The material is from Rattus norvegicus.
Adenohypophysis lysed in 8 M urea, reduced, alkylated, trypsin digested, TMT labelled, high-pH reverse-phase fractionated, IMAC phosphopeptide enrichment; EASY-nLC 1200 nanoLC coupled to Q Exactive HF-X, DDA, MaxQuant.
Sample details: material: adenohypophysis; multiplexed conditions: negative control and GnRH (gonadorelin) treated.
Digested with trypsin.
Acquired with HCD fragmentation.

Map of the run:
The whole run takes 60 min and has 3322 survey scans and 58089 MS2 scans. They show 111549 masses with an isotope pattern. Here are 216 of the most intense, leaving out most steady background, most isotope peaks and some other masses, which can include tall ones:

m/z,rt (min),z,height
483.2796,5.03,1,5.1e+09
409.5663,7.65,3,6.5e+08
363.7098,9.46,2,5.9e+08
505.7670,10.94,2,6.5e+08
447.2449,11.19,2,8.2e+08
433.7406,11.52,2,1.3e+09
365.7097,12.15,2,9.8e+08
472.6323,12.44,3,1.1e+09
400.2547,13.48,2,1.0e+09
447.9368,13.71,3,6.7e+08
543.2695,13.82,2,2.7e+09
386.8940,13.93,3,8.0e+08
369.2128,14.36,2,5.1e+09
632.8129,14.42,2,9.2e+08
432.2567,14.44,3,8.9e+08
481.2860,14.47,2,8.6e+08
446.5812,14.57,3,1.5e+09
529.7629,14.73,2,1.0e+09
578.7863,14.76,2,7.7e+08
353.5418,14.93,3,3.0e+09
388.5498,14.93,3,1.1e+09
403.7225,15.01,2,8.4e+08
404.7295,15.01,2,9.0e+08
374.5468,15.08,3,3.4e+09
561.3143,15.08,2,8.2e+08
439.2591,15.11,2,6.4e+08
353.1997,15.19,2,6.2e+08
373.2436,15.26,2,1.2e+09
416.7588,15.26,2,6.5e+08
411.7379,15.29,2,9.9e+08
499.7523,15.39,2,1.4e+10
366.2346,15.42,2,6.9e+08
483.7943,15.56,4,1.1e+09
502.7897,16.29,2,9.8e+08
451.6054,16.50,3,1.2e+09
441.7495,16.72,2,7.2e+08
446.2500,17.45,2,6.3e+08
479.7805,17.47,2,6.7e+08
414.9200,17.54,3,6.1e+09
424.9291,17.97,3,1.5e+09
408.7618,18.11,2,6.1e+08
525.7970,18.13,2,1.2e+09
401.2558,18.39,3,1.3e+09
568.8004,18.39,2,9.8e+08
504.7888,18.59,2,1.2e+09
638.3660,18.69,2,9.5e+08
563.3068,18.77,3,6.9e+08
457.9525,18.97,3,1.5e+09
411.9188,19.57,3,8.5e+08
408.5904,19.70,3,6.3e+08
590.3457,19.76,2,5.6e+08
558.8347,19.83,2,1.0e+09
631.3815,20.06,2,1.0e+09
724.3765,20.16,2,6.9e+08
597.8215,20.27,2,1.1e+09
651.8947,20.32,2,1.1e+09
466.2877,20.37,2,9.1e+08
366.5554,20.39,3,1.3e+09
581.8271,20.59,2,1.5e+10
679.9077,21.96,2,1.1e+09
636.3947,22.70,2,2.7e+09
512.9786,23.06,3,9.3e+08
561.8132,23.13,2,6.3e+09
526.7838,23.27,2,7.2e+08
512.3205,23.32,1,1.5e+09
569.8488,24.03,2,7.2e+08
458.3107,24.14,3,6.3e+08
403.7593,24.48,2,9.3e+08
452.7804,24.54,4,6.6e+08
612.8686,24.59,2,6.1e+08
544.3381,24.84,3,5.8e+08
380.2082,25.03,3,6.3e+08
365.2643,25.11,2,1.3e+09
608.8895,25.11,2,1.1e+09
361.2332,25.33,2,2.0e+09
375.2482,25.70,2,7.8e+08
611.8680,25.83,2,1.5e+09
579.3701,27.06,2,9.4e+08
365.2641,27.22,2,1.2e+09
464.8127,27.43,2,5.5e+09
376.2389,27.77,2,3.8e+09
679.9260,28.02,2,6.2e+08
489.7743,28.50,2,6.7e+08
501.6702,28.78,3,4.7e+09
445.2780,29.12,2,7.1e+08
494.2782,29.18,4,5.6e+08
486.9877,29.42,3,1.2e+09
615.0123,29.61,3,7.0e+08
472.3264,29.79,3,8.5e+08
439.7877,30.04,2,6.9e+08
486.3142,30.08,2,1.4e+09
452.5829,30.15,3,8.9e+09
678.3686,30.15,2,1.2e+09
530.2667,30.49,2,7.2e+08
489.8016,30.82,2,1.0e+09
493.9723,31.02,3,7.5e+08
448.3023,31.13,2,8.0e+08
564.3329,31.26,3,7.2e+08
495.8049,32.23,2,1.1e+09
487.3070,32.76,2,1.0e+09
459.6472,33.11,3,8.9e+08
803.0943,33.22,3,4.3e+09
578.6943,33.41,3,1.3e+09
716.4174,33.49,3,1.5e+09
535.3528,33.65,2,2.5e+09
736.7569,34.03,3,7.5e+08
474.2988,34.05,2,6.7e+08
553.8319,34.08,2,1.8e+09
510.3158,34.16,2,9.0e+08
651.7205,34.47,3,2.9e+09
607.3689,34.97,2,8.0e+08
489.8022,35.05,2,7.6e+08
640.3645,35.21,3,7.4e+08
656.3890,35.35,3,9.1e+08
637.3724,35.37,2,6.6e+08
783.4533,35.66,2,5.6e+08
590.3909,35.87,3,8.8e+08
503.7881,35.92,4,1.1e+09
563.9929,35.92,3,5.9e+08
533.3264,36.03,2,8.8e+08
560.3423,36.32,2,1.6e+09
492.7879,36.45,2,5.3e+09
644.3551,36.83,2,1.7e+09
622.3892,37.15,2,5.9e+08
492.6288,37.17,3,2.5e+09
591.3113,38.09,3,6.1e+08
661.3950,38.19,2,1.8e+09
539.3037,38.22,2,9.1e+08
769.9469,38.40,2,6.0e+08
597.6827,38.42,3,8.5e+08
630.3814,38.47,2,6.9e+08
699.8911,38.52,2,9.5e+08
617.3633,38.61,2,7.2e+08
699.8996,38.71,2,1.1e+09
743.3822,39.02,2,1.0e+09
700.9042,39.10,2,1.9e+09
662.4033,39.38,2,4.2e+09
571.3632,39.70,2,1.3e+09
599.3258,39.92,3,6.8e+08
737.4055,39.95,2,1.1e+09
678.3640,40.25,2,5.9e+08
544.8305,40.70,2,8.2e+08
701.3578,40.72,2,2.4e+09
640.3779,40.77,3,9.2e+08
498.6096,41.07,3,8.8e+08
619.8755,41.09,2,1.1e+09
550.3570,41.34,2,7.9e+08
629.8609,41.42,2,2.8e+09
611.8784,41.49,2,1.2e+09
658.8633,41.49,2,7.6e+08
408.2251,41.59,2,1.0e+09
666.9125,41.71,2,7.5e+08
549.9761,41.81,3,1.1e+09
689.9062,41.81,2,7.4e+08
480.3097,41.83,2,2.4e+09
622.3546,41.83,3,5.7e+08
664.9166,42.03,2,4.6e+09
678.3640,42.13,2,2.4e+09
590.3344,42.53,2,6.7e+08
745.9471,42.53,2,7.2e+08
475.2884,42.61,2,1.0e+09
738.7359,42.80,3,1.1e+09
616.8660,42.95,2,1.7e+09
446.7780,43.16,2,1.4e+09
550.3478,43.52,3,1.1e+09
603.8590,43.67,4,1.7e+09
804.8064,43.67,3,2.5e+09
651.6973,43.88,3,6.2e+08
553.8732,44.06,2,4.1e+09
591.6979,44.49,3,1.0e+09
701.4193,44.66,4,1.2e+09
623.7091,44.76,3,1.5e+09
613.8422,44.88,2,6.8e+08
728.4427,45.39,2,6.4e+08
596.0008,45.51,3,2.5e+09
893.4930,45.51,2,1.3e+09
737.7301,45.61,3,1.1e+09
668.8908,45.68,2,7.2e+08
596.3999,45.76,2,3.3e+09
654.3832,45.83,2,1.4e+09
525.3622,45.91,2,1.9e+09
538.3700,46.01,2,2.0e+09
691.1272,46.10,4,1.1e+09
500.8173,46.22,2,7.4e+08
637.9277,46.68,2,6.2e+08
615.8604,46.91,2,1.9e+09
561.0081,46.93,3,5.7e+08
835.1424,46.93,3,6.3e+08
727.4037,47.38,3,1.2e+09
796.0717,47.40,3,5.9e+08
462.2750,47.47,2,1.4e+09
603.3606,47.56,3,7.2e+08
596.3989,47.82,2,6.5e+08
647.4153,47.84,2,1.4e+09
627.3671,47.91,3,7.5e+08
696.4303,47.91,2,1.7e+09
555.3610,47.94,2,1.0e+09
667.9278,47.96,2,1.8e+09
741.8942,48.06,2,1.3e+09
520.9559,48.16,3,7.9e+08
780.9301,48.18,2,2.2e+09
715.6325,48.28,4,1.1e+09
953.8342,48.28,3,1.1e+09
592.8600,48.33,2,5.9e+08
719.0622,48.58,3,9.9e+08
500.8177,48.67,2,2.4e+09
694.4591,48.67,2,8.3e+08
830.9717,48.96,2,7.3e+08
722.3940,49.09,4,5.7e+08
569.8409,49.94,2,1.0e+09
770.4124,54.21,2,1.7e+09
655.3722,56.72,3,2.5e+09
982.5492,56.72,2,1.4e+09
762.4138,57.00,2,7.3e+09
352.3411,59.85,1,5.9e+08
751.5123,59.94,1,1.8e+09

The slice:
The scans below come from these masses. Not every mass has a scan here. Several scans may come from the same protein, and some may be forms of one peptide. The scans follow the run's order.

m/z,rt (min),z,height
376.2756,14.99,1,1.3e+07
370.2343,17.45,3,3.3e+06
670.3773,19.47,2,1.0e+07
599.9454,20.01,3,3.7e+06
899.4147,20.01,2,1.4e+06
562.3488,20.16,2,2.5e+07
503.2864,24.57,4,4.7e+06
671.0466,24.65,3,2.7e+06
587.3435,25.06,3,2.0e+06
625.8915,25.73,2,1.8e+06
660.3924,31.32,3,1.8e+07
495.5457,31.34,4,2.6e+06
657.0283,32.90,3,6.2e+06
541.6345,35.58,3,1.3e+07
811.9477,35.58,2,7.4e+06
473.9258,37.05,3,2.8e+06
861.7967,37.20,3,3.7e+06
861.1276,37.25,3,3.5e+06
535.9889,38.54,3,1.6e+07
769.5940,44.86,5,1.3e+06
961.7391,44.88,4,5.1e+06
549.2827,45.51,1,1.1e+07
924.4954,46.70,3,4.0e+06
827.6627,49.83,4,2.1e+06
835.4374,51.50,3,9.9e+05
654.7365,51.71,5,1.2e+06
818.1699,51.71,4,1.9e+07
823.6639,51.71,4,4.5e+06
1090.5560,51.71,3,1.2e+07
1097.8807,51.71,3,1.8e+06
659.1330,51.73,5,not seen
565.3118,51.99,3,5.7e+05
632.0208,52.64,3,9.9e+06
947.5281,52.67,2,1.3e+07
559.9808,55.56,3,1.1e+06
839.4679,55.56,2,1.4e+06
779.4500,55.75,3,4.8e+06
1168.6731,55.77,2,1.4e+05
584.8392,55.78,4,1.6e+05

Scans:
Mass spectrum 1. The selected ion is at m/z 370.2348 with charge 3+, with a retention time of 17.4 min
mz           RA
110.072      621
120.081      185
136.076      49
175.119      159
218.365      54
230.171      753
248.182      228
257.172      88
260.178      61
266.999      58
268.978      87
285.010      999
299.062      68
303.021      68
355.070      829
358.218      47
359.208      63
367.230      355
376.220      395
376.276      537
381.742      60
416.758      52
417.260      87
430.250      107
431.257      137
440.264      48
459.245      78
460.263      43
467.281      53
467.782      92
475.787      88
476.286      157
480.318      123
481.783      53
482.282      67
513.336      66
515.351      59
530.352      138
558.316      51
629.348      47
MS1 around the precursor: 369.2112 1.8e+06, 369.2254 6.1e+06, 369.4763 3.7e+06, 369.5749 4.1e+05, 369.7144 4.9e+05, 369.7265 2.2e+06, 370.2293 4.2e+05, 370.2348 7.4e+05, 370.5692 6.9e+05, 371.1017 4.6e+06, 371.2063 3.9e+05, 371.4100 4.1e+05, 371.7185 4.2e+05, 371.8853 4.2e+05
Best match: [+229.1629]-HLALGGRR
Reliability: very low, 25%
Ions assigned: whole tag = 230.17, H immonium = 110.07, b1 = 367.23, y1 = 175.12, b2 = 480.32

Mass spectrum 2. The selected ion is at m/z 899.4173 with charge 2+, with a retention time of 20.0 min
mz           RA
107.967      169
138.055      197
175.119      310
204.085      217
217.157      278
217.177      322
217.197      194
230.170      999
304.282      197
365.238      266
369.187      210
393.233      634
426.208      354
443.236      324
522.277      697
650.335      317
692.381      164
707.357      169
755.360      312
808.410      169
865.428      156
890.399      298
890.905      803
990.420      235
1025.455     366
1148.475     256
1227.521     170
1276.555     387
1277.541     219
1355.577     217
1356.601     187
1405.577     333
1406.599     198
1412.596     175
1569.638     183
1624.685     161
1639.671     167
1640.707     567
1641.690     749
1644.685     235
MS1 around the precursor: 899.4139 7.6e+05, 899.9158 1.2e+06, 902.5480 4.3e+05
Best match: [+229.1629]-YEQGTGC[+57.0215]W[+15.9949]QGPNR
Reliability: fairly high, 90%
Ions assigned: whole tag = 230.17, precursor-NH3²⁺ = 890.91, b2 = 522.28, b1 = 393.23, y11 = 1276.56, b7 = 1025.46, y4-NH3 = 426.21, y12 = 1405.58, y4 = 443.24, b3 = 650.34, y1 = 175.12, precursor-H2O²⁺ = 890.40, a1 = 365.24, y10 = 1148.48, y8 = 990.42, b9 = 1355.58, y3-NH3 = 369.19, b10 = 1412.60, b8 = 1227.52, b4 = 707.36, b5 = 808.41, b6 = 865.43

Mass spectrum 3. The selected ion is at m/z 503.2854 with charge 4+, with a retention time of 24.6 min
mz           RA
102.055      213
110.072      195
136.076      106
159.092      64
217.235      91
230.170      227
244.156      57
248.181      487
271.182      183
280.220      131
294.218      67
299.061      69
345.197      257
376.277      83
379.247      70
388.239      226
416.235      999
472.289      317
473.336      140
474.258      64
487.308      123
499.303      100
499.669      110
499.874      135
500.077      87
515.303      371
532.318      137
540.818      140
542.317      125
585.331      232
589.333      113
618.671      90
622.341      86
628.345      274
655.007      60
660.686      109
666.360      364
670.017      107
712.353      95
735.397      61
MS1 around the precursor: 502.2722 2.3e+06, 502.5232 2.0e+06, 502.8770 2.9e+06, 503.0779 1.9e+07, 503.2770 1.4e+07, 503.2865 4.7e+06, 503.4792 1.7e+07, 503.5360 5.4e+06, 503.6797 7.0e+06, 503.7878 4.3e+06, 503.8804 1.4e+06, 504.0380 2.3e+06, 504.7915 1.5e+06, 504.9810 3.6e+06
Best match: [+229.1629]-K[+229.1629]PTYDNYELRPR
Reliability: fairly high, 90%
Ions assigned: whole tag = 230.17, E immonium = 102.06, y4²⁺ = 271.18, b5²⁺ = 532.32, b6²⁺ = 589.33, Y immonium = 136.08, y11²⁺ = 712.35, b1²⁺ = 294.22, y7²⁺ = 474.26, b8²⁺ = 735.40

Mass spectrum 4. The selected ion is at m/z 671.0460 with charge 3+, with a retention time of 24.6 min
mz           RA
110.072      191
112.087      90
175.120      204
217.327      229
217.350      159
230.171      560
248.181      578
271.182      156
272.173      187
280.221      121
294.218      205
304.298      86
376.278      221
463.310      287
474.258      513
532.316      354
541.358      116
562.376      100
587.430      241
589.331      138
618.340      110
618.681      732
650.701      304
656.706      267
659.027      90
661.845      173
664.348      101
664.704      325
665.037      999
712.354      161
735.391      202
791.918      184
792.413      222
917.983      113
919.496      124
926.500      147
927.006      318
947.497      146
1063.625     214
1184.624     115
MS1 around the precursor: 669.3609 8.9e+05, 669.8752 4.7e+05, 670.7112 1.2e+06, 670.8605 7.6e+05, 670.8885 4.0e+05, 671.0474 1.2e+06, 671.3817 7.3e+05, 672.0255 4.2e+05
Best match: [+229.1629]-K[+229.1629]PTYDNYELRPR picked at isotope +1
Reliability: high, 99%
Ions assigned: precursor-NH3³⁺ = 665.04, whole tag = 230.17, y7²⁺ = 474.26, b5²⁺ = 532.32, precursor-H2O³⁺ = 664.70, b1 = 587.43, b5 = 1063.63, b1²⁺ = 294.22, y1 = 175.12, b8²⁺ = 735.39, y2 = 272.17, y11²⁺ = 712.35, y4²⁺ = 271.18, b6²⁺ = 589.33, y4 = 541.36, R-NH3 immonium = 112.09

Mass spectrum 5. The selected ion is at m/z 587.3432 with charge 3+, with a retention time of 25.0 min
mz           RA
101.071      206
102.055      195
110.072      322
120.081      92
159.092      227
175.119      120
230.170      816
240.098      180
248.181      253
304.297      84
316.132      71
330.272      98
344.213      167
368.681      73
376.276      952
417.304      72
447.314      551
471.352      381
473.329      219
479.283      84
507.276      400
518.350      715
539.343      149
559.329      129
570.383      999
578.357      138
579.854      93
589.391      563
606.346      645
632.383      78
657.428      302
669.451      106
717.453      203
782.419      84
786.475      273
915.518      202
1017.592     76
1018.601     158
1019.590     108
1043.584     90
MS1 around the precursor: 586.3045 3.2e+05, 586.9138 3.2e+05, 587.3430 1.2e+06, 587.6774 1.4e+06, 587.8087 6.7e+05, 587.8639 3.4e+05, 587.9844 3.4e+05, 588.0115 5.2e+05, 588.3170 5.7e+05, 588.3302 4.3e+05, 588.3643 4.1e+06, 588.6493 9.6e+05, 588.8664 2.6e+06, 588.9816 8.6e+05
Best match: K[+229.1629]LWEEQQAAAK[+229.1629]
Reliability: high, 98%
Ions assigned: y1 = 376.28, whole tag = 230.17, y3 = 518.35, y4 = 589.39, y2 = 447.31, b2 = 471.35, b3 = 657.43, b4 = 786.48, W immonium = 159.09, Q immonium = 101.07, y5 = 717.45, b5 = 915.52, E immonium = 102.06, a1 = 330.27, b6 = 1043.58, WE internal = 316.13

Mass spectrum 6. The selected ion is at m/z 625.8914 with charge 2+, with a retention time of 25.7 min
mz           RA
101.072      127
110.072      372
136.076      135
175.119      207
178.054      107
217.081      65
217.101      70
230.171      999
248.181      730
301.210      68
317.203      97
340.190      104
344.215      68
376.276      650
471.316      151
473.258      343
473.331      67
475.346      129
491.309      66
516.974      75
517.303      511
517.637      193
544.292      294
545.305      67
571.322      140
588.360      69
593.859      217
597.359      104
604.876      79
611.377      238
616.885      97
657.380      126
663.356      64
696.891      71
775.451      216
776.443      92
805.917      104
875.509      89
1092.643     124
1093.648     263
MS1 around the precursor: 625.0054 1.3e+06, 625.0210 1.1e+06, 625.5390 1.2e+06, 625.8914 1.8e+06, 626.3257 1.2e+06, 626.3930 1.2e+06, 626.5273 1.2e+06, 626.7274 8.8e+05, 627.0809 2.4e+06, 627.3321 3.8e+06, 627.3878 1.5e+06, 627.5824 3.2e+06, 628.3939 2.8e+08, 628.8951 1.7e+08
Best match: [+229.1629]-SSTASLVK[+229.1629]
Reliability: high, 99%
Ions assigned: whole tag = 230.17, y1 = 376.28, y2 = 475.35, b1 = 317.20, precursor-H2O²⁺ = 616.89, b6 = 776.44, b7 = 875.51, b5 = 663.36

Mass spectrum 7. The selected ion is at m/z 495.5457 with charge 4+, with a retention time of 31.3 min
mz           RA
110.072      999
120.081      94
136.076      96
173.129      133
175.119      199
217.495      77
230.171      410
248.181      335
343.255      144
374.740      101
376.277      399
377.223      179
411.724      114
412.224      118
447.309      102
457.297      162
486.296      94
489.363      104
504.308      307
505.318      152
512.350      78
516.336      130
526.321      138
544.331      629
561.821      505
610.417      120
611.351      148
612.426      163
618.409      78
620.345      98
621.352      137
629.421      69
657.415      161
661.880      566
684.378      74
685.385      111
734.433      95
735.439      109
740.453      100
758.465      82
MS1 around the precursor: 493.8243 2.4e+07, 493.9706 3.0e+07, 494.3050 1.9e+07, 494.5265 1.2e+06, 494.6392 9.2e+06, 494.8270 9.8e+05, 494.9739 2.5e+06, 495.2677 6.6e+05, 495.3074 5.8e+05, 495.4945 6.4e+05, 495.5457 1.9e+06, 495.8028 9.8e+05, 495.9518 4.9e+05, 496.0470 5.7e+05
Best match: [+229.1629]-INSITVDNC[+57.0215]K[+229.1629]K[+229.1629]
Reliability: high, 99%
Ions assigned: b3 = 544.33, y7²⁺ = 661.88, y5²⁺ = 561.82, whole tag = 230.17, y1 = 376.28, y4²⁺ = 504.31, b2 = 457.30, b4 = 657.42, y6²⁺ = 611.35, b1 = 343.26, b3-H2O = 526.32, a3 = 516.34, b5-H2O = 740.45, b5 = 758.47, a4 = 629.42

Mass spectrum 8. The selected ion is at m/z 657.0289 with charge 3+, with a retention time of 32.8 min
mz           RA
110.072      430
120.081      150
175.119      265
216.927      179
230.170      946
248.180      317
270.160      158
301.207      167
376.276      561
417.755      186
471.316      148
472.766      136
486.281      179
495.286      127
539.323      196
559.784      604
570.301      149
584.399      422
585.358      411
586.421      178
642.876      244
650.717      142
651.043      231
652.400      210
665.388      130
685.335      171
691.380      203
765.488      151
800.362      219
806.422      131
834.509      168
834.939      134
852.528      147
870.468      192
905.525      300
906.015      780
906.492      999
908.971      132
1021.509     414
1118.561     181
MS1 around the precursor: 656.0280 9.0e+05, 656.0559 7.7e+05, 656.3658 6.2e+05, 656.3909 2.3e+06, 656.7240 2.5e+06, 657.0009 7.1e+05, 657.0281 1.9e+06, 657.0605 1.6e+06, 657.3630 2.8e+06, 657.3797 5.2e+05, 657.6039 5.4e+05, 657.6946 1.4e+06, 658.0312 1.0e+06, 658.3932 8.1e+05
Best match: [+229.1629]-AGPDDDK[+229.1629]FSAMK[+229.1629]
Reliability: high, 99%
Ions assigned: whole tag = 230.17, y1 = 376.28, y6²⁺ = 585.36, y7²⁺ = 642.88, b6 = 800.36, y8-H2O²⁺ = 691.38, b5 = 685.34, b1 = 301.21, F immonium = 120.08, b4 = 570.30, y11²⁺ = 834.94, y10²⁺ = 806.42, y4 = 665.39

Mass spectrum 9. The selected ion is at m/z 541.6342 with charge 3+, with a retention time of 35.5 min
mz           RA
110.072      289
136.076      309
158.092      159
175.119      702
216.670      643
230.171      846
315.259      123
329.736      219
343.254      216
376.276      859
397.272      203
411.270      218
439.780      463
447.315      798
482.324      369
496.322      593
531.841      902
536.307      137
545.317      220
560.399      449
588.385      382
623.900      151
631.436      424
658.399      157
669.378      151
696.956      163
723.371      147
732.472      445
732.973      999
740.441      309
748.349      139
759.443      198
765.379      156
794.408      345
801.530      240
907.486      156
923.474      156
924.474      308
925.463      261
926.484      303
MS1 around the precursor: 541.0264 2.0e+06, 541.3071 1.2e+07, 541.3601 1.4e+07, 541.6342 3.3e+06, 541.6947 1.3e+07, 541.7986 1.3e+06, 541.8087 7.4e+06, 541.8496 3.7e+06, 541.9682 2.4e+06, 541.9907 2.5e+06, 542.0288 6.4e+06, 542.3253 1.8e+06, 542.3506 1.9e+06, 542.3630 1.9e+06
Best match: [+229.1629]-IN[+0.9840]SITVDNC[+57.0215]K[+229.1629]
Reliability: high, 98%
Ions assigned: y1 = 376.28, whole tag = 230.17, b3 = 545.32, b1 = 343.25, b5 = 759.44, b4 = 658.40, y4 = 765.38, y4-NH3 = 748.35, y2 = 536.31, a1 = 315.26

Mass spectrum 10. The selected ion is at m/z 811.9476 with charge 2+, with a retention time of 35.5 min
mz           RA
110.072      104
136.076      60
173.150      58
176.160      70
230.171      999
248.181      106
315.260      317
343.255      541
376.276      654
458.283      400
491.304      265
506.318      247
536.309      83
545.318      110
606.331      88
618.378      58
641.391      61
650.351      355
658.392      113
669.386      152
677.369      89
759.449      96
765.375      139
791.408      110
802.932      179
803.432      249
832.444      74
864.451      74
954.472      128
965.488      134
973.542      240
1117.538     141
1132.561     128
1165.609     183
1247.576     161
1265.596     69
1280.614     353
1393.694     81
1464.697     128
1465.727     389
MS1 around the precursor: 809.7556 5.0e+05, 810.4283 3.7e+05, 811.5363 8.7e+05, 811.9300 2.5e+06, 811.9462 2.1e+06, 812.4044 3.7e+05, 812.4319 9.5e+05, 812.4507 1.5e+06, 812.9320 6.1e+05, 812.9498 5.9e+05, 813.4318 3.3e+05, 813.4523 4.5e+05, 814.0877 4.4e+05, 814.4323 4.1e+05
The same neutral mass as scan 9, in a different charge state and at about the same time. Shared peaks include scan 9's b1, b3, b4, b5, y1, y2 and y4.
Best match: [+229.1629]-IN[+0.9840]SITVDNC[+57.0215]K[+229.1629]
Reliability: high, 99%
Ions assigned: whole tag = 230.17, y1 = 376.28, b1 = 343.26, b2 = 458.28, y3 = 650.35, a1 = 315.26, precursor-NH3²⁺ = 803.43, b7 = 973.54, y8 = 1165.61, precursor-H2O²⁺ = 802.93, y4 = 765.38, y6 = 965.49, b4 = 658.39, b3 = 545.32, b5 = 759.45, y2 = 536.31, y5 = 864.45

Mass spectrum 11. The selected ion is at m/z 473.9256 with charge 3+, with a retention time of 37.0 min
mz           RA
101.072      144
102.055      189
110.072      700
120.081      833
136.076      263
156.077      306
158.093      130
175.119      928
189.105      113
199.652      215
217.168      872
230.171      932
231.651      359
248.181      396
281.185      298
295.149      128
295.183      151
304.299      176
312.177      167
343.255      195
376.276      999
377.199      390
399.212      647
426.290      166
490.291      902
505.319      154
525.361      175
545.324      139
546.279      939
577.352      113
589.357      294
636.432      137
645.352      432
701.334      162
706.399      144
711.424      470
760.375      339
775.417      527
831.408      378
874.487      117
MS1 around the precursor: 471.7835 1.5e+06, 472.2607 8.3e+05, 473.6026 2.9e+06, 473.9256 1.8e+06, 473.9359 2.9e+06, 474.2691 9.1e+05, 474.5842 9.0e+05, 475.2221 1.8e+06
Best match: [+229.1629]-M[+15.9949]IVADVFSHR
Reliability: high, 99%
Ions assigned: y4 = 546.28, whole tag = 230.17, y1 = 175.12, b2 = 490.29, F immonium = 120.08, H immonium = 110.07, y3 = 399.21, b5 = 775.42, b5-CH4SO = 711.42, y5 = 645.35, b1 = 377.20, y7 = 831.41, y6 = 760.38, b3 = 589.36, b3-CH4SO = 525.36, y2 = 312.18, b2-CH4SO = 426.29, y1-NH3 = 158.09, y2-NH3 = 295.15, b6 = 874.49

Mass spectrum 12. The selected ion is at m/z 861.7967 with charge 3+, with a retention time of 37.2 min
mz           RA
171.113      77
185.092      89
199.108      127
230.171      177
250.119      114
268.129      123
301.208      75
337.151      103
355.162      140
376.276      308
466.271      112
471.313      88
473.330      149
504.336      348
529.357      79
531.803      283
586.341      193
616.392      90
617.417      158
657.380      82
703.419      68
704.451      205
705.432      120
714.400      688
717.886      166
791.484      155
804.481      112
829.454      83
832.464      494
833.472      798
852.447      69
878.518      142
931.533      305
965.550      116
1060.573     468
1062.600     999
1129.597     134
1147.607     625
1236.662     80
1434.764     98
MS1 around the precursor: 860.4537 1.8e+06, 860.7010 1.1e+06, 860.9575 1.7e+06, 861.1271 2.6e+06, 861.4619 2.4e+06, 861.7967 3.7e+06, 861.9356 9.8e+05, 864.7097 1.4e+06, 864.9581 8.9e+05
Best match: [+229.1629]-VSISSEVESPTSSPSSSSLQK[+229.1629] picked at isotope +2
Reliability: high, 99%
Ions assigned: y8 = 1062.60, b6 iso1 = 833.47, b9 = 1147.61, b6 = 832.46, b8 = 1060.57, y2 = 504.34, y1 = 376.28, b7 = 931.53, y8²⁺ = 531.80, y4 = 704.45, whole tag = 230.17, y12²⁺ = 717.89, y3 = 617.42, y5 = 791.48, y6 = 878.52, b9-H2O = 1129.60, PT internal = 199.11, y7 = 965.55, y12 = 1434.76, b4 = 616.39, SP internal = 185.09, y10 = 1236.66, b3 = 529.36, PT-CO internal = 171.11, b5 = 703.42

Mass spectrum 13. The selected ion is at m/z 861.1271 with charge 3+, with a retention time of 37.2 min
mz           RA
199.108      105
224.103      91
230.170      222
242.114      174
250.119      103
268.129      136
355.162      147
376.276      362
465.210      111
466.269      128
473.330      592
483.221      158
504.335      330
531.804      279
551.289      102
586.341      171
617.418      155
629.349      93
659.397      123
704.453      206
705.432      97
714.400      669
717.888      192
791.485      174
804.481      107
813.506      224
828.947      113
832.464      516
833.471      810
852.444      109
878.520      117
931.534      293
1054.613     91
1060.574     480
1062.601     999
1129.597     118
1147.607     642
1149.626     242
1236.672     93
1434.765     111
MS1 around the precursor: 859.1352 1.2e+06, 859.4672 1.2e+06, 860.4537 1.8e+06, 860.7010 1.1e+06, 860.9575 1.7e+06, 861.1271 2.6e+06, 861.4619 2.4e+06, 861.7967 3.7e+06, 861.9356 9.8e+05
Best match: [+229.1629]-VSISSEVESPTSSPSSSSLQK[+229.1629]
Reliability: high, 99%
Ions assigned: y8 = 1062.60, b9 = 1147.61, b6 = 832.46, b8 = 1060.57, y1 = 376.28, y2 = 504.34, b7 = 931.53, y8²⁺ = 531.80, y9 = 1149.63, whole tag = 230.17, y4 = 704.45, y12²⁺ = 717.89, y5 = 791.49, y3 = 617.42, b9-H2O = 1129.60, y6 = 878.52, y12 = 1434.77, PT internal = 199.11, y10 = 1236.67

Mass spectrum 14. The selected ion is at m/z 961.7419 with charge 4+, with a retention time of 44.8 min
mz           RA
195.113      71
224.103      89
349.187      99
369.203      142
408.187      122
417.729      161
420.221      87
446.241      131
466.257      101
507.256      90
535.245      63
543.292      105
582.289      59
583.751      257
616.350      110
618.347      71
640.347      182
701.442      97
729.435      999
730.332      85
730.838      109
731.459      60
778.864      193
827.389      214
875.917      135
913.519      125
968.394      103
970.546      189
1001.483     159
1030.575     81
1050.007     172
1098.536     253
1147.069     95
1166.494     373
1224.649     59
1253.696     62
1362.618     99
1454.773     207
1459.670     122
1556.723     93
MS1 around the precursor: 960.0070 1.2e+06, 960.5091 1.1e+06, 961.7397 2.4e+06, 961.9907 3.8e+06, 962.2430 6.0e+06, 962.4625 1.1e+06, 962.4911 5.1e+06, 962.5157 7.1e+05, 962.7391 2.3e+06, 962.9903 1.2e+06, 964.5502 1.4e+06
Best match: [+229.1629]-ELSGLPSGPSVGSGPPPPPPGPPPPPVPTSSGSDDSASR
Reliability: high, 98%
Ions assigned: b5 = 729.44, y12 = 1166.49, y12²⁺ = 583.75, y23²⁺ = 1098.54, y17²⁺ = 827.39, b14 = 1454.77, y16²⁺ = 778.86, b8 = 970.55, y22²⁺ = 1050.01, y21²⁺ = 1001.48, y18²⁺ = 875.92, PPPPG internal = 446.24, b7 = 913.52, y15 = 1459.67, b4 = 616.35, y15²⁺ iso1 = 730.84, PPPPPG internal = 543.29, y10 = 968.39, y14 = 1362.62, GPPP internal = 349.19, a5 = 701.44, y24²⁺ = 1147.07, y16 = 1556.72, y4 = 420.22, y15²⁺ = 730.33, PP internal = 195.11, y5 = 535.25, b11 = 1253.70

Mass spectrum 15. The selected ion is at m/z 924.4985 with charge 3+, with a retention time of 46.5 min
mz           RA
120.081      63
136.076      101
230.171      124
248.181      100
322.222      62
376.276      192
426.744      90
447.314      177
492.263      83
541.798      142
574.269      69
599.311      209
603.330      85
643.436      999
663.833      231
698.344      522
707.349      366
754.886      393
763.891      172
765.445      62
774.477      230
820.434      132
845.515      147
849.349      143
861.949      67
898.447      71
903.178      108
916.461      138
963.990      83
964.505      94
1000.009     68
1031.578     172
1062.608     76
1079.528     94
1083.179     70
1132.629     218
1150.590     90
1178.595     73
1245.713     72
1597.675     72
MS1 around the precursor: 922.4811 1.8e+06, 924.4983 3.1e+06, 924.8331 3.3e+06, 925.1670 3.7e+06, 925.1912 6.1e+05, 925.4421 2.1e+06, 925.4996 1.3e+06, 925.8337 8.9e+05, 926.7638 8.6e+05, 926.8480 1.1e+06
Best match: [+229.1629]-VIEGHSMVDESLITGEAMPVAK[+229.1629]
Reliability: high, 99%
Ions assigned: y4 = 643.44, b11-H2O²⁺ = 698.34, b12-H2O²⁺ = 754.89, b11²⁺ = 707.35, b10²⁺ = 663.83, y5 = 774.48, y9 = 1132.63, b9²⁺ = 599.31, y1 = 376.28, y2 = 447.31, y8 = 1031.58, b12²⁺ = 763.89, y6 = 845.52, b8²⁺ = 541.80, b13²⁺ = 820.43, whole tag = 230.17, b6²⁺ = 426.74, b7²⁺ = 492.26, b16²⁺ = 963.99, y10 = 1245.71, b14-H2O²⁺ = 861.95, y4²⁺ = 322.22, b5 = 765.45

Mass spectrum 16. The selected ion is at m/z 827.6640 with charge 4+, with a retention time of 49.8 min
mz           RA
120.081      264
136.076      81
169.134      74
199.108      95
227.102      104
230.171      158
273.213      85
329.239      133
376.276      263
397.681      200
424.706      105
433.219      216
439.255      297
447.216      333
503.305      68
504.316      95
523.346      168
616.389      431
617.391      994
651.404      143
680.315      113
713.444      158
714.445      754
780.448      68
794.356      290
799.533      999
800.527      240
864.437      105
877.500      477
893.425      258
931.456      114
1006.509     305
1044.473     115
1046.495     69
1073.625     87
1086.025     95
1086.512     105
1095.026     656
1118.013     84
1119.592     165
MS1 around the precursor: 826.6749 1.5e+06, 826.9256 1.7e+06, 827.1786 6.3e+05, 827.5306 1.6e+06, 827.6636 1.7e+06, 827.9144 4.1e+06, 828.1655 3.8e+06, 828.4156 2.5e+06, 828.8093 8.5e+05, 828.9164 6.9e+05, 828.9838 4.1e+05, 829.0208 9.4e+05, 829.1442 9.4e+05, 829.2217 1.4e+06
Best match: [+229.1629]-SSEM[+15.9949]NVLIPTEGGDFNEFPVPEQFK[+229.1629], carrying a sodium ion in place of a proton (+21.982 Da) at an undetermined site
Reliability: fairly high, 90%
Ions assigned: y17²⁺ = 1095.03, y5 = 877.50, b7 = 1006.51, y5²⁺ = 439.26, b5 = 794.36, F immonium = 120.08, y1 = 376.28, b6 = 893.43, y2 = 523.35, b8 = 1119.59, whole tag = 230.17, y3 = 651.40, y14²⁺ = 931.46, b4 = 680.32, y17-NH3²⁺ = 1086.51, PE internal = 227.10, y17-H2O²⁺ = 1086.03, PT internal = 199.11, y7 = 1073.63, y16²⁺ = 1046.50, y4 = 780.45

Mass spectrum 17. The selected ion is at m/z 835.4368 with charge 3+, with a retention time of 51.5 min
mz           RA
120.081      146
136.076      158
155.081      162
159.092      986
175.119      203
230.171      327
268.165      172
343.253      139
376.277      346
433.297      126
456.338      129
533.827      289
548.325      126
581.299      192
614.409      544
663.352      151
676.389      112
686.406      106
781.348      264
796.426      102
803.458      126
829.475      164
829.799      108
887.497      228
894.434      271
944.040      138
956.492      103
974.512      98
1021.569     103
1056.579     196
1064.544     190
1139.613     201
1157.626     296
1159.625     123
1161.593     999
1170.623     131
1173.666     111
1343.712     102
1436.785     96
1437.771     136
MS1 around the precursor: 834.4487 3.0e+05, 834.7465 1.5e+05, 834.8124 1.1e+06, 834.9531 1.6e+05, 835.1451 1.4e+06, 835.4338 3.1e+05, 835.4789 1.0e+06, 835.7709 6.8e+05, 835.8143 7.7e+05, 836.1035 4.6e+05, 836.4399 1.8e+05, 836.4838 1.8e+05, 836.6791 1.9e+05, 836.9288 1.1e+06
Best match: [+229.1629]-ILGTPTEDTWPGILSNEEFR
Reliability: high, 99%
Ions assigned: y10 = 1161.59, W immonium = 159.09, b4 = 614.41, whole tag = 230.17, b9 = 1157.63, y7 = 894.43, y6 = 781.35, y1 = 175.12, b9-H2O = 1139.61, b8 = 1056.58, y10²⁺ = 581.30, y9 = 1064.54, PGI internal = 268.17, PG internal = 155.08, F immonium = 120.08, b1 = 343.25, b2 = 456.34, b10 = 1343.71

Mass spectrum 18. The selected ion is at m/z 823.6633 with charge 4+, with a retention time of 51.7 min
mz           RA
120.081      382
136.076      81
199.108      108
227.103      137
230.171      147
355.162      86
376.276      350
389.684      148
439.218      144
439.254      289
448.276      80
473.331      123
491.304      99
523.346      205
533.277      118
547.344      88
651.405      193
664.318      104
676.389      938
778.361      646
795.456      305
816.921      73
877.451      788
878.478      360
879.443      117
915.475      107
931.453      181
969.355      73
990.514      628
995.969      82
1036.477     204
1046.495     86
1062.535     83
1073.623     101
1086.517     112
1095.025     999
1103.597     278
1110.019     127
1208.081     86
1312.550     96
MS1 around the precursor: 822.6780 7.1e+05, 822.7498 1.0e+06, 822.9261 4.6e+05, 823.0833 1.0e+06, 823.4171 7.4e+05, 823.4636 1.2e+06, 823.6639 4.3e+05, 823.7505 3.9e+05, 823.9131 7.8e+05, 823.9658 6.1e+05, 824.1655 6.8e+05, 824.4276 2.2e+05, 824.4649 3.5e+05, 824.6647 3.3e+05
Against scan 16, this peptide measures about 16.00 Da lighter. The peaks in common include scan 16's y1, y2, y3, y5²⁺, y7, y14²⁺, y16²⁺ and y17²⁺. Shifted by that mass: that scan's b4 to 664.32, b5 to 778.36, b7 to 990.51, b8 to 1103.60.
Best match: [+229.1629]-SSEMNVLIPTEGGDFNEFPVPEQFK[+229.1629] plus a sodium ion in place of a proton (+21.982 Da), site not determined
Reliability: fairly high, 90%
Ions assigned: y17²⁺ = 1095.03, b5 = 778.36, b7 = 990.51, F immonium = 120.08, y1 = 376.28, y5²⁺ = 439.25, b8 = 1103.60, y2 = 523.35, y3 = 651.41, y14²⁺ = 931.45, whole tag = 230.17, PE internal = 227.10, b3 = 533.28, y17-NH3²⁺ = 1086.52, PT internal = 199.11, b4 = 664.32, y7 = 1073.62, y16²⁺ = 1046.50, PEQ internal = 355.16, y15²⁺ = 995.97, y11²⁺ = 816.92

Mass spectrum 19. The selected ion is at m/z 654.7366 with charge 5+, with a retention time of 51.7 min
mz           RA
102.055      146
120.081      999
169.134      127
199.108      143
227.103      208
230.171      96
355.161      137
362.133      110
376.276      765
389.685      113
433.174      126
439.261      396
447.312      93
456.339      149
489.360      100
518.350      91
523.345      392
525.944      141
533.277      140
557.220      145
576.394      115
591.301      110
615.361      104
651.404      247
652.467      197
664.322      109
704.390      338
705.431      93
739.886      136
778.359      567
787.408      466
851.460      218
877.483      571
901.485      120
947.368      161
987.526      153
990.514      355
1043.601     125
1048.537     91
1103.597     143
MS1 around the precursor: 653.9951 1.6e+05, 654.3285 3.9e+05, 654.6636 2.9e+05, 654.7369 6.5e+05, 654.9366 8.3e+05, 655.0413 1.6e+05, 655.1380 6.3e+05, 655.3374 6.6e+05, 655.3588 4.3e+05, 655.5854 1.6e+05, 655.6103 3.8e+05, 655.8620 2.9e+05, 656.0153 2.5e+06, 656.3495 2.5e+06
Relative to scan 18, this peptide measures about 21.98 Da lighter. Recurring here: scan 18's b3, b4, b5, b7, b8, y1, y2 and y3.
Best match: [+229.1629]-SSEMNVLIPTEGGDFNEFPVPEQFK[+229.1629]
Reliability: fairly high, 90%
Ions assigned: F immonium = 120.08, y1 = 376.28, b5 = 778.36, y2 = 523.35, b7 = 990.51, y3 = 651.40, PE internal = 227.10, E immonium = 102.06, PTEGGD internal = 557.22, PT internal = 199.11, b8 = 1103.60, b3 = 533.28, PEQ internal = 355.16, b4 = 664.32, whole tag = 230.17

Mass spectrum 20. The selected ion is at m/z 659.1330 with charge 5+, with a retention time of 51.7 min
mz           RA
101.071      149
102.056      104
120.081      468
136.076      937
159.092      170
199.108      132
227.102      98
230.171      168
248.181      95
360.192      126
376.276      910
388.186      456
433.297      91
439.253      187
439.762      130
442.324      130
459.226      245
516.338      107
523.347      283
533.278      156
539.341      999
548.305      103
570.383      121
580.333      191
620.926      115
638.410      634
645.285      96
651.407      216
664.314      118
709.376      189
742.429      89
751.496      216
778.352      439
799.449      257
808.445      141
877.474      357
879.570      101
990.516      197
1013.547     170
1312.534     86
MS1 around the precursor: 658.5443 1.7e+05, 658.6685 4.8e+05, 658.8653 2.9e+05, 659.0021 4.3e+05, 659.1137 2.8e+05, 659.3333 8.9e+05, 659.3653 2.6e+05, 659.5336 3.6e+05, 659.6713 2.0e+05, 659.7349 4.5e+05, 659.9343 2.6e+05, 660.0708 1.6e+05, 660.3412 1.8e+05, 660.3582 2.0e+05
Best match: [+229.1629]-SSEMNVLIPTEGGDFNEFPVPEQFK[+229.1629] with a sodium ion in place of a proton (+21.982 Da) (unlocalised)
Reliability: low, 40%
Ions assigned: y1 = 376.28, F immonium = 120.08, b5 = 778.35, y2 = 523.35, y3 = 651.41, b7 = 990.52, y5²⁺ = 439.25, whole tag = 230.17, b3 = 533.28, Q immonium = 101.07, b4 = 664.31, E immonium = 102.06

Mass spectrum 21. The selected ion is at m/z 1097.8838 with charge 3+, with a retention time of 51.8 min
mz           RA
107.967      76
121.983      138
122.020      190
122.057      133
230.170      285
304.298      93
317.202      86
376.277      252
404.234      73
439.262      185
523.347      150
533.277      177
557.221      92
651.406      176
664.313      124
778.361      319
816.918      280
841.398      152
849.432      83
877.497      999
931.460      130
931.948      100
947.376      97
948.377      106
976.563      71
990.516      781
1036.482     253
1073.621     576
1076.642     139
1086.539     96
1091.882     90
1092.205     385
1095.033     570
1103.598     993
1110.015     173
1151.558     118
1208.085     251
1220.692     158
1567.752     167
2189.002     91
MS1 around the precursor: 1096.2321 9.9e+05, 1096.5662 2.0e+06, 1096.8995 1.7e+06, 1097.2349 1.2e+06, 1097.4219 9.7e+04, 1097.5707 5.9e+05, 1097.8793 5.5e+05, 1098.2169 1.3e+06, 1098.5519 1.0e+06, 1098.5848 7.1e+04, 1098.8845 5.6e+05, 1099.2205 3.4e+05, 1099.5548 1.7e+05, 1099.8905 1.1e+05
The same neutral mass as scan 18, in a different charge state and at about the same time. Recurring here: scan 18's b8, y1, y2, y3, y7, y11²⁺, y14²⁺ and y17²⁺.
Best match: [+229.1629]-SSEMNVLIPTEGGDFNEFPVPEQFK[+229.1629] and a sodium ion in place of a proton (+21.982 Da), position not fixed by the fragments
Reliability: fairly high, 90%
Ions assigned: y5 = 877.50, b8 = 1103.60, b7 = 990.52, y7 = 1073.62, y17²⁺ = 1095.03, precursor-NH3³⁺ = 1092.21, b5 = 778.36, whole tag = 230.17, y11²⁺ = 816.92, y1 = 376.28, b3 = 533.28, y3 = 651.41, y8 = 1220.69, y2 = 523.35, y14²⁺ = 931.46, b4 = 664.31, y18²⁺ = 1151.56, PTEGGD internal = 557.22, precursor-H2O³⁺ = 1091.88, b1 = 317.20, b2 = 404.23, y6 = 976.56

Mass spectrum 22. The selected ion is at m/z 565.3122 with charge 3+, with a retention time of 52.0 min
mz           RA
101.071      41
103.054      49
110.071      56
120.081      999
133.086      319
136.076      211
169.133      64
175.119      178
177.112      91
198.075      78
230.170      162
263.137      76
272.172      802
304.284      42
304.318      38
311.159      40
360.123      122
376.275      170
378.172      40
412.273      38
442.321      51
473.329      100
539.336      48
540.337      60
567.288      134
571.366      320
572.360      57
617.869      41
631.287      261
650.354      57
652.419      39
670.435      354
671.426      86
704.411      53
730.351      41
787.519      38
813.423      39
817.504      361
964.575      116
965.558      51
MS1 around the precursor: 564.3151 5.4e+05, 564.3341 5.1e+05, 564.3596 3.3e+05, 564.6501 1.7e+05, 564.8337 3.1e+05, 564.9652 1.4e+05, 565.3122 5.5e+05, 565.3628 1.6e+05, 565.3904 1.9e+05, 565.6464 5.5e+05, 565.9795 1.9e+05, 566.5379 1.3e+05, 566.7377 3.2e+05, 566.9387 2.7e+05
Best match: [+229.1629]-VLEVFFVPM[+15.9949]DPR
Reliability: high, 99%
Ions assigned: F immonium = 120.08, y2 = 272.17, b5 = 817.50, b4 = 670.44, b3 = 571.37, y5 = 631.29, y1 = 175.12, whole tag = 230.17, y5-CH4SO = 567.29, PM[+15.9949]D internal = 360.12, b6 = 964.58, b2 = 442.32, y6 = 730.35, b4-H2O = 652.42, y7-CH4SO = 813.42

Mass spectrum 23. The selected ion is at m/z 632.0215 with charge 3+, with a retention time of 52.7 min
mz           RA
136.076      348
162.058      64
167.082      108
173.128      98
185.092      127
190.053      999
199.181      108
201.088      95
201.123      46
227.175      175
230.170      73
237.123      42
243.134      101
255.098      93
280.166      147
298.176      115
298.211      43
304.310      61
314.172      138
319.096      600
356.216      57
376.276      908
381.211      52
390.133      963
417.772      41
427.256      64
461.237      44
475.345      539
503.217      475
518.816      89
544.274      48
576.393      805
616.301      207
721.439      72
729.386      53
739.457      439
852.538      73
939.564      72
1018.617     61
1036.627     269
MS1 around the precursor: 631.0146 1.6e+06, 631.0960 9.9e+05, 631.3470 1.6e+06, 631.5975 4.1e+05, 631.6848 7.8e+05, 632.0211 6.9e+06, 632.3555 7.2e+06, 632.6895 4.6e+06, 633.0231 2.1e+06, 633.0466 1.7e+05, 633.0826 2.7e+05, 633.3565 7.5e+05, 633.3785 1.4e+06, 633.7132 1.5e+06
Best match: [+42.0106]-M[+15.9949]EALILEPSLYTVK[+229.1629]
Reliability: high, 99%
Ions assigned: b1 = 190.05, b3 = 390.13, y1 = 376.28, y3 = 576.39, b2 = 319.10, y2 = 475.35, b4 = 503.22, y4 = 739.46, Y immonium = 136.08, y7 = 1036.63, b5 = 616.30, LI internal = 227.18, PSL-H2O internal = 280.17, EAL internal = 314.17, PS internal = 185.09, PSL internal = 298.18, LI-CO internal = 199.18, PS-H2O internal = 167.08, LE internal = 243.13, SL-CO internal = 173.13, EA internal = 201.09, b2-CH4SO = 255.10, y7²⁺ = 518.82, whole tag = 230.17, y5 = 852.54, y4-H2O = 721.44, y6 = 939.56, a1 = 162.06, EALI internal = 427.26, y7-H2O = 1018.62, ILE internal = 356.22, b6 = 729.39, SL internal = 201.12, PSLY internal = 461.24, ALI internal = 298.21, y5-H2O²⁺ = 417.77

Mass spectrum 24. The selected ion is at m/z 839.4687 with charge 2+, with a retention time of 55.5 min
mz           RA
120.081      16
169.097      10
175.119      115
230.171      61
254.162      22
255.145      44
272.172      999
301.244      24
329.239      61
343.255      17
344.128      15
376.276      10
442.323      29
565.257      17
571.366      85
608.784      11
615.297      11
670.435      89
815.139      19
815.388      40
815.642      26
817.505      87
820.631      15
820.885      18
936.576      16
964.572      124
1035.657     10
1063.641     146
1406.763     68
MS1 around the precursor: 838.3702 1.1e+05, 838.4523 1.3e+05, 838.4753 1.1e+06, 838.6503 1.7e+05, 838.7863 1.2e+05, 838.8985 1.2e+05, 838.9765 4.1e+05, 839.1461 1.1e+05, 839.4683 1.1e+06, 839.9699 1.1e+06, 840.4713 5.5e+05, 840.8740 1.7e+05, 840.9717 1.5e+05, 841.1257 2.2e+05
Relative to scan 22, this peptide measures about 15.99 Da lighter. Shared peaks include that scan's b2, b3, b4, b5, b6, y1 and y2. Shifted by that mass: that scan's y5 to 615.30.
Best match: [+229.1629]-VLEVFFVPMDPR
Reliability: high, 99%
Ions assigned: y2 = 272.17, b7 = 1063.64, b6 = 964.57, y1 = 175.12, b4 = 670.44, b5 = 817.51, b3 = 571.37, b10 = 1406.76, whole tag = 230.17, b1 = 329.24, y2-NH3 = 255.15, b2 = 442.32, a1 = 301.24, y2-H2O = 254.16, a6 = 936.58, F immonium = 120.08, PMD internal = 344.13, y5 = 615.30

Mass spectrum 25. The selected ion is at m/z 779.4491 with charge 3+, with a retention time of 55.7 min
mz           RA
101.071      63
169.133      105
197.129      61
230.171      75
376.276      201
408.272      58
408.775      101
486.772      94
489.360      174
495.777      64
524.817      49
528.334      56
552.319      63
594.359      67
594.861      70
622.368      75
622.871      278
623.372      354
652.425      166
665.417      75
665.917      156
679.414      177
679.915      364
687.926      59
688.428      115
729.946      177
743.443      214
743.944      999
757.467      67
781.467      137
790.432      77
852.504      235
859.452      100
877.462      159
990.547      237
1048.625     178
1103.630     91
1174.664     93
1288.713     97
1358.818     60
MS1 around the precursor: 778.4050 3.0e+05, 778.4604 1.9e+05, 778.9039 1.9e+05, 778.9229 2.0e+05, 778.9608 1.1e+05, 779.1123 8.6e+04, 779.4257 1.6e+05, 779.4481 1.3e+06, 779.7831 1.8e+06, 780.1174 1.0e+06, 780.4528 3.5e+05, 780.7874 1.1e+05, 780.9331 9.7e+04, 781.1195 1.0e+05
Best match: [+229.1629]-VQAFDSLLANPVAEYLK[+229.1629]
Reliability: high, 99%
Ions assigned: b7 = 990.55, y5 = 852.50, y1 = 376.28, y7 = 1048.63, y2 = 489.36, y3 = 652.43, b6 = 877.46, y4 = 781.47, b6-H2O = 859.45, b10 = 1288.71, b9 = 1174.66, b8 = 1103.63, b5 = 790.43, whole tag = 230.17, Q immonium = 101.07, b3 = 528.33, y7²⁺ = 524.82

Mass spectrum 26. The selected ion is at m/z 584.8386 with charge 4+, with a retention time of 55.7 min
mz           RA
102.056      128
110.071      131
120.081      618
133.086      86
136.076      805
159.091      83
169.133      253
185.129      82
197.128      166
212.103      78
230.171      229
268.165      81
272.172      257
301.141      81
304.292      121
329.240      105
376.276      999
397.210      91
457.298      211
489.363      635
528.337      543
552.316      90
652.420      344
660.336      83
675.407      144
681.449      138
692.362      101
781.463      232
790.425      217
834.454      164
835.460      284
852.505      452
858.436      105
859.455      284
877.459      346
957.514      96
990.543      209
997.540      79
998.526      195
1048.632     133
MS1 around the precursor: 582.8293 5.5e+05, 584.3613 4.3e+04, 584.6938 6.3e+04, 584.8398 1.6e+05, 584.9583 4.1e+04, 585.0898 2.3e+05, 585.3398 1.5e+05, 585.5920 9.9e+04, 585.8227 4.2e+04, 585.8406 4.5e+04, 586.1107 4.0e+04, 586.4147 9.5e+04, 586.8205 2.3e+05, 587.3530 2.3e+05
Same neutral mass as scan 25, in a different charge state and at about the same time. The peaks in common include that scan's b6, b7, y1, y2, y3, y4, y5 and y7.
Best match: [+229.1629]-VQAFDSLLANPVAEYLK[+229.1629]
Reliability: high, 99%
Ions assigned: y1 = 376.28, Y immonium = 136.08, y2 = 489.36, F immonium = 120.08, b3 = 528.34, y5 = 852.51, b6 = 877.46, y3 = 652.42, y5-NH3 = 835.46, b6-H2O = 859.46, PV-CO internal = 169.13, y4 = 781.46, whole tag = 230.17, b5 = 790.43, b2 = 457.30, b7 = 990.54, PV internal = 197.13, b4 = 675.41, y7 = 1048.63, E immonium = 102.06, b1 = 329.24, PVAE internal = 397.21, LA internal = 185.13, PVA internal = 268.17, NP internal = 212.10

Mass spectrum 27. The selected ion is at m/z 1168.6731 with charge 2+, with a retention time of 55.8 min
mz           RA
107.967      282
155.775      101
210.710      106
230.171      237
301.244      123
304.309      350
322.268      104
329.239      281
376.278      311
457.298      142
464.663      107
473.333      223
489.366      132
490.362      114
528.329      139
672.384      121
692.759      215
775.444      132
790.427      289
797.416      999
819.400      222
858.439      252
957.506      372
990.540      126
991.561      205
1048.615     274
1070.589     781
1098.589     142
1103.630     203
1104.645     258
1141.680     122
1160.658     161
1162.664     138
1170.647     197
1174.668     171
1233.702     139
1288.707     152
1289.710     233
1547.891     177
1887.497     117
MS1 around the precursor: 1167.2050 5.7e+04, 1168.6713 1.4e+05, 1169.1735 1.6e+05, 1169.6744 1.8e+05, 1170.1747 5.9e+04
The same neutral mass as scan 25, at another charge and at about the same time. Shared peaks include scan 25's b5, b7, b8, b9, b10, y1, y2 and y7.
Best match: [+229.1629]-VQAFDSLLANPVAEYLK[+229.1629]
Reliability: high, 99%
Ions assigned: y1 = 376.28, b5 = 790.43, b1 = 329.24, y7 = 1048.62, whole tag = 230.17, b10 iso1 = 1289.71, b8 = 1103.63, b9 = 1174.67, b10 = 1288.71, b2 = 457.30, b3 = 528.33, y9 = 1233.70, y8 = 1162.66, y2 = 489.37, b7 = 990.54, a1 = 301.24

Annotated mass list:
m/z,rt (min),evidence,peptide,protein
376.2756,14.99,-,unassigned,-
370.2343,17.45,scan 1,[+229.1629]-HLALGGRR (only a guess),"Wdr46, if the peptide is right"
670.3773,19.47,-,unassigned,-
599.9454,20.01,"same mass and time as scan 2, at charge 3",[+229.1629]-YEQGTGC[+57.0215]W[+15.9949]QGPNR,Prkcsh
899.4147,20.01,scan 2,[+229.1629]-YEQGTGC[+57.0215]W[+15.9949]QGPNR,Prkcsh
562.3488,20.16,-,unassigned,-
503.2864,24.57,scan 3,[+229.1629]-K[+229.1629]PTYDNYELRPR,Atp7a
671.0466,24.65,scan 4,[+229.1629]-K[+229.1629]PTYDNYELRPR picked at isotope +1,Atp7a
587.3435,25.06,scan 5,K[+229.1629]LWEEQQAAAK[+229.1629],Prkcsh
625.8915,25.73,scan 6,[+229.1629]-SSTASLVK[+229.1629],Wdr46
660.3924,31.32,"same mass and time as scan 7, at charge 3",[+229.1629]-INSITVDNC[+57.0215]K[+229.1629]K[+229.1629],Cap1
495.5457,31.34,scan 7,[+229.1629]-INSITVDNC[+57.0215]K[+229.1629]K[+229.1629],Cap1
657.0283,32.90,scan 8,[+229.1629]-AGPDDDK[+229.1629]FSAMK[+229.1629],Prkcsh
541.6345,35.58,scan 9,[+229.1629]-IN[+0.9840]SITVDNC[+57.0215]K[+229.1629],Cap1
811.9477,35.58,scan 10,[+229.1629]-IN[+0.9840]SITVDNC[+57.0215]K[+229.1629],Cap1
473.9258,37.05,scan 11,[+229.1629]-M[+15.9949]IVADVFSHR,Usp11
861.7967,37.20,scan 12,[+229.1629]-VSISSEVESPTSSPSSSSLQK[+229.1629] picked at isotope +2,Atp7a
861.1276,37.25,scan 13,[+229.1629]-VSISSEVESPTSSPSSSSLQK[+229.1629],Atp7a
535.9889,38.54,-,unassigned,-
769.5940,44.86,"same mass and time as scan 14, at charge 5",[+229.1629]-ELSGLPSGPSVGSGPPPPPPGPPPPPVPTSSGSDDSASR,Cap1
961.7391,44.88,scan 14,[+229.1629]-ELSGLPSGPSVGSGPPPPPPGPPPPPVPTSSGSDDSASR,Cap1
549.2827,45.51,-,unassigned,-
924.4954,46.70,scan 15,[+229.1629]-VIEGHSMVDESLITGEAMPVAK[+229.1629],Atp7a
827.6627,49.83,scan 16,"[+229.1629]-SSEM[+15.9949]NVLIPTEGGDFNEFPVPEQFK[+229.1629] and a sodium ion in place of a proton (+21.982 Da), position not fixed by the fragments",Cap1
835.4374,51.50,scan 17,[+229.1629]-ILGTPTEDTWPGILSNEEFR,Usp11
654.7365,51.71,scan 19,[+229.1629]-SSEMNVLIPTEGGDFNEFPVPEQFK[+229.1629],Cap1
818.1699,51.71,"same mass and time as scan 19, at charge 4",[+229.1629]-SSEMNVLIPTEGGDFNEFPVPEQFK[+229.1629],Cap1
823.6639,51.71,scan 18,"[+229.1629]-SSEMNVLIPTEGGDFNEFPVPEQFK[+229.1629], carrying a sodium ion in place of a proton (+21.982 Da) at an undetermined site",Cap1
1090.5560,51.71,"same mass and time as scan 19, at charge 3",[+229.1629]-SSEMNVLIPTEGGDFNEFPVPEQFK[+229.1629],Cap1
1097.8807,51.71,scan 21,[+229.1629]-SSEMNVLIPTEGGDFNEFPVPEQFK[+229.1629] + a sodium ion in place of a proton (+21.982 Da) (site open),Cap1
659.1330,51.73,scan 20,[+229.1629]-SSEMNVLIPTEGGDFNEFPVPEQFK[+229.1629] + a sodium ion in place of a proton (+21.982 Da) (site open) (only a guess),"Cap1, if the peptide is right"
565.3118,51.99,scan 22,[+229.1629]-VLEVFFVPM[+15.9949]DPR,Usp11
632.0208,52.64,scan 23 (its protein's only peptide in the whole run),[+42.0106]-M[+15.9949]EALILEPSLYTVK[+229.1629],Copz1 (rests on one peptide)
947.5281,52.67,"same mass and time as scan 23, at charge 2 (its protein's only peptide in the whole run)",[+42.0106]-M[+15.9949]EALILEPSLYTVK[+229.1629],Copz1 (rests on one peptide)
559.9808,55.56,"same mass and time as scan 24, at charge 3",[+229.1629]-VLEVFFVPMDPR,Usp11
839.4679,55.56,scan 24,[+229.1629]-VLEVFFVPMDPR,Usp11
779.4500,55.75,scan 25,[+229.1629]-VQAFDSLLANPVAEYLK[+229.1629],Cap1
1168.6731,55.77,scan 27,[+229.1629]-VQAFDSLLANPVAEYLK[+229.1629],Cap1
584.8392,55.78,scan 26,[+229.1629]-VQAFDSLLANPVAEYLK[+229.1629],Cap1

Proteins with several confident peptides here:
- Scans 2, 5 and 8: 3 peptides of Glucosidase 2 subunit beta (Prkcsh, F7EM53). These scans cover residues 195-205 and 450-474 of its 525 residues.
- Scans 3, 4, 12, 13 and 15: 3 peptides of Copper-transporting ATPase 1 (Atp7a, P70705). These scans cover residues 345-365, 854-875 and 1404-1415 of its 1492 residues.
- Scans 7, 9, 10, 14, 16, 18, 19, 21, 25, 26 and 27: 5 peptides of Adenylyl cyclase-associated protein 1 (Cap1, Q08163). These scans cover residues 43-59, 215-253, 366-376 and 433-457 of its 474 residues. Scan 20 may belong here too.
- Scans 11, 17, 22 and 24: 3 peptides of ubiquitinyl hydrolase 1 (Usp11, A0A8L2QN44). These scans cover residues 377-396, 938-949 and 983-992 of its 1416 residues.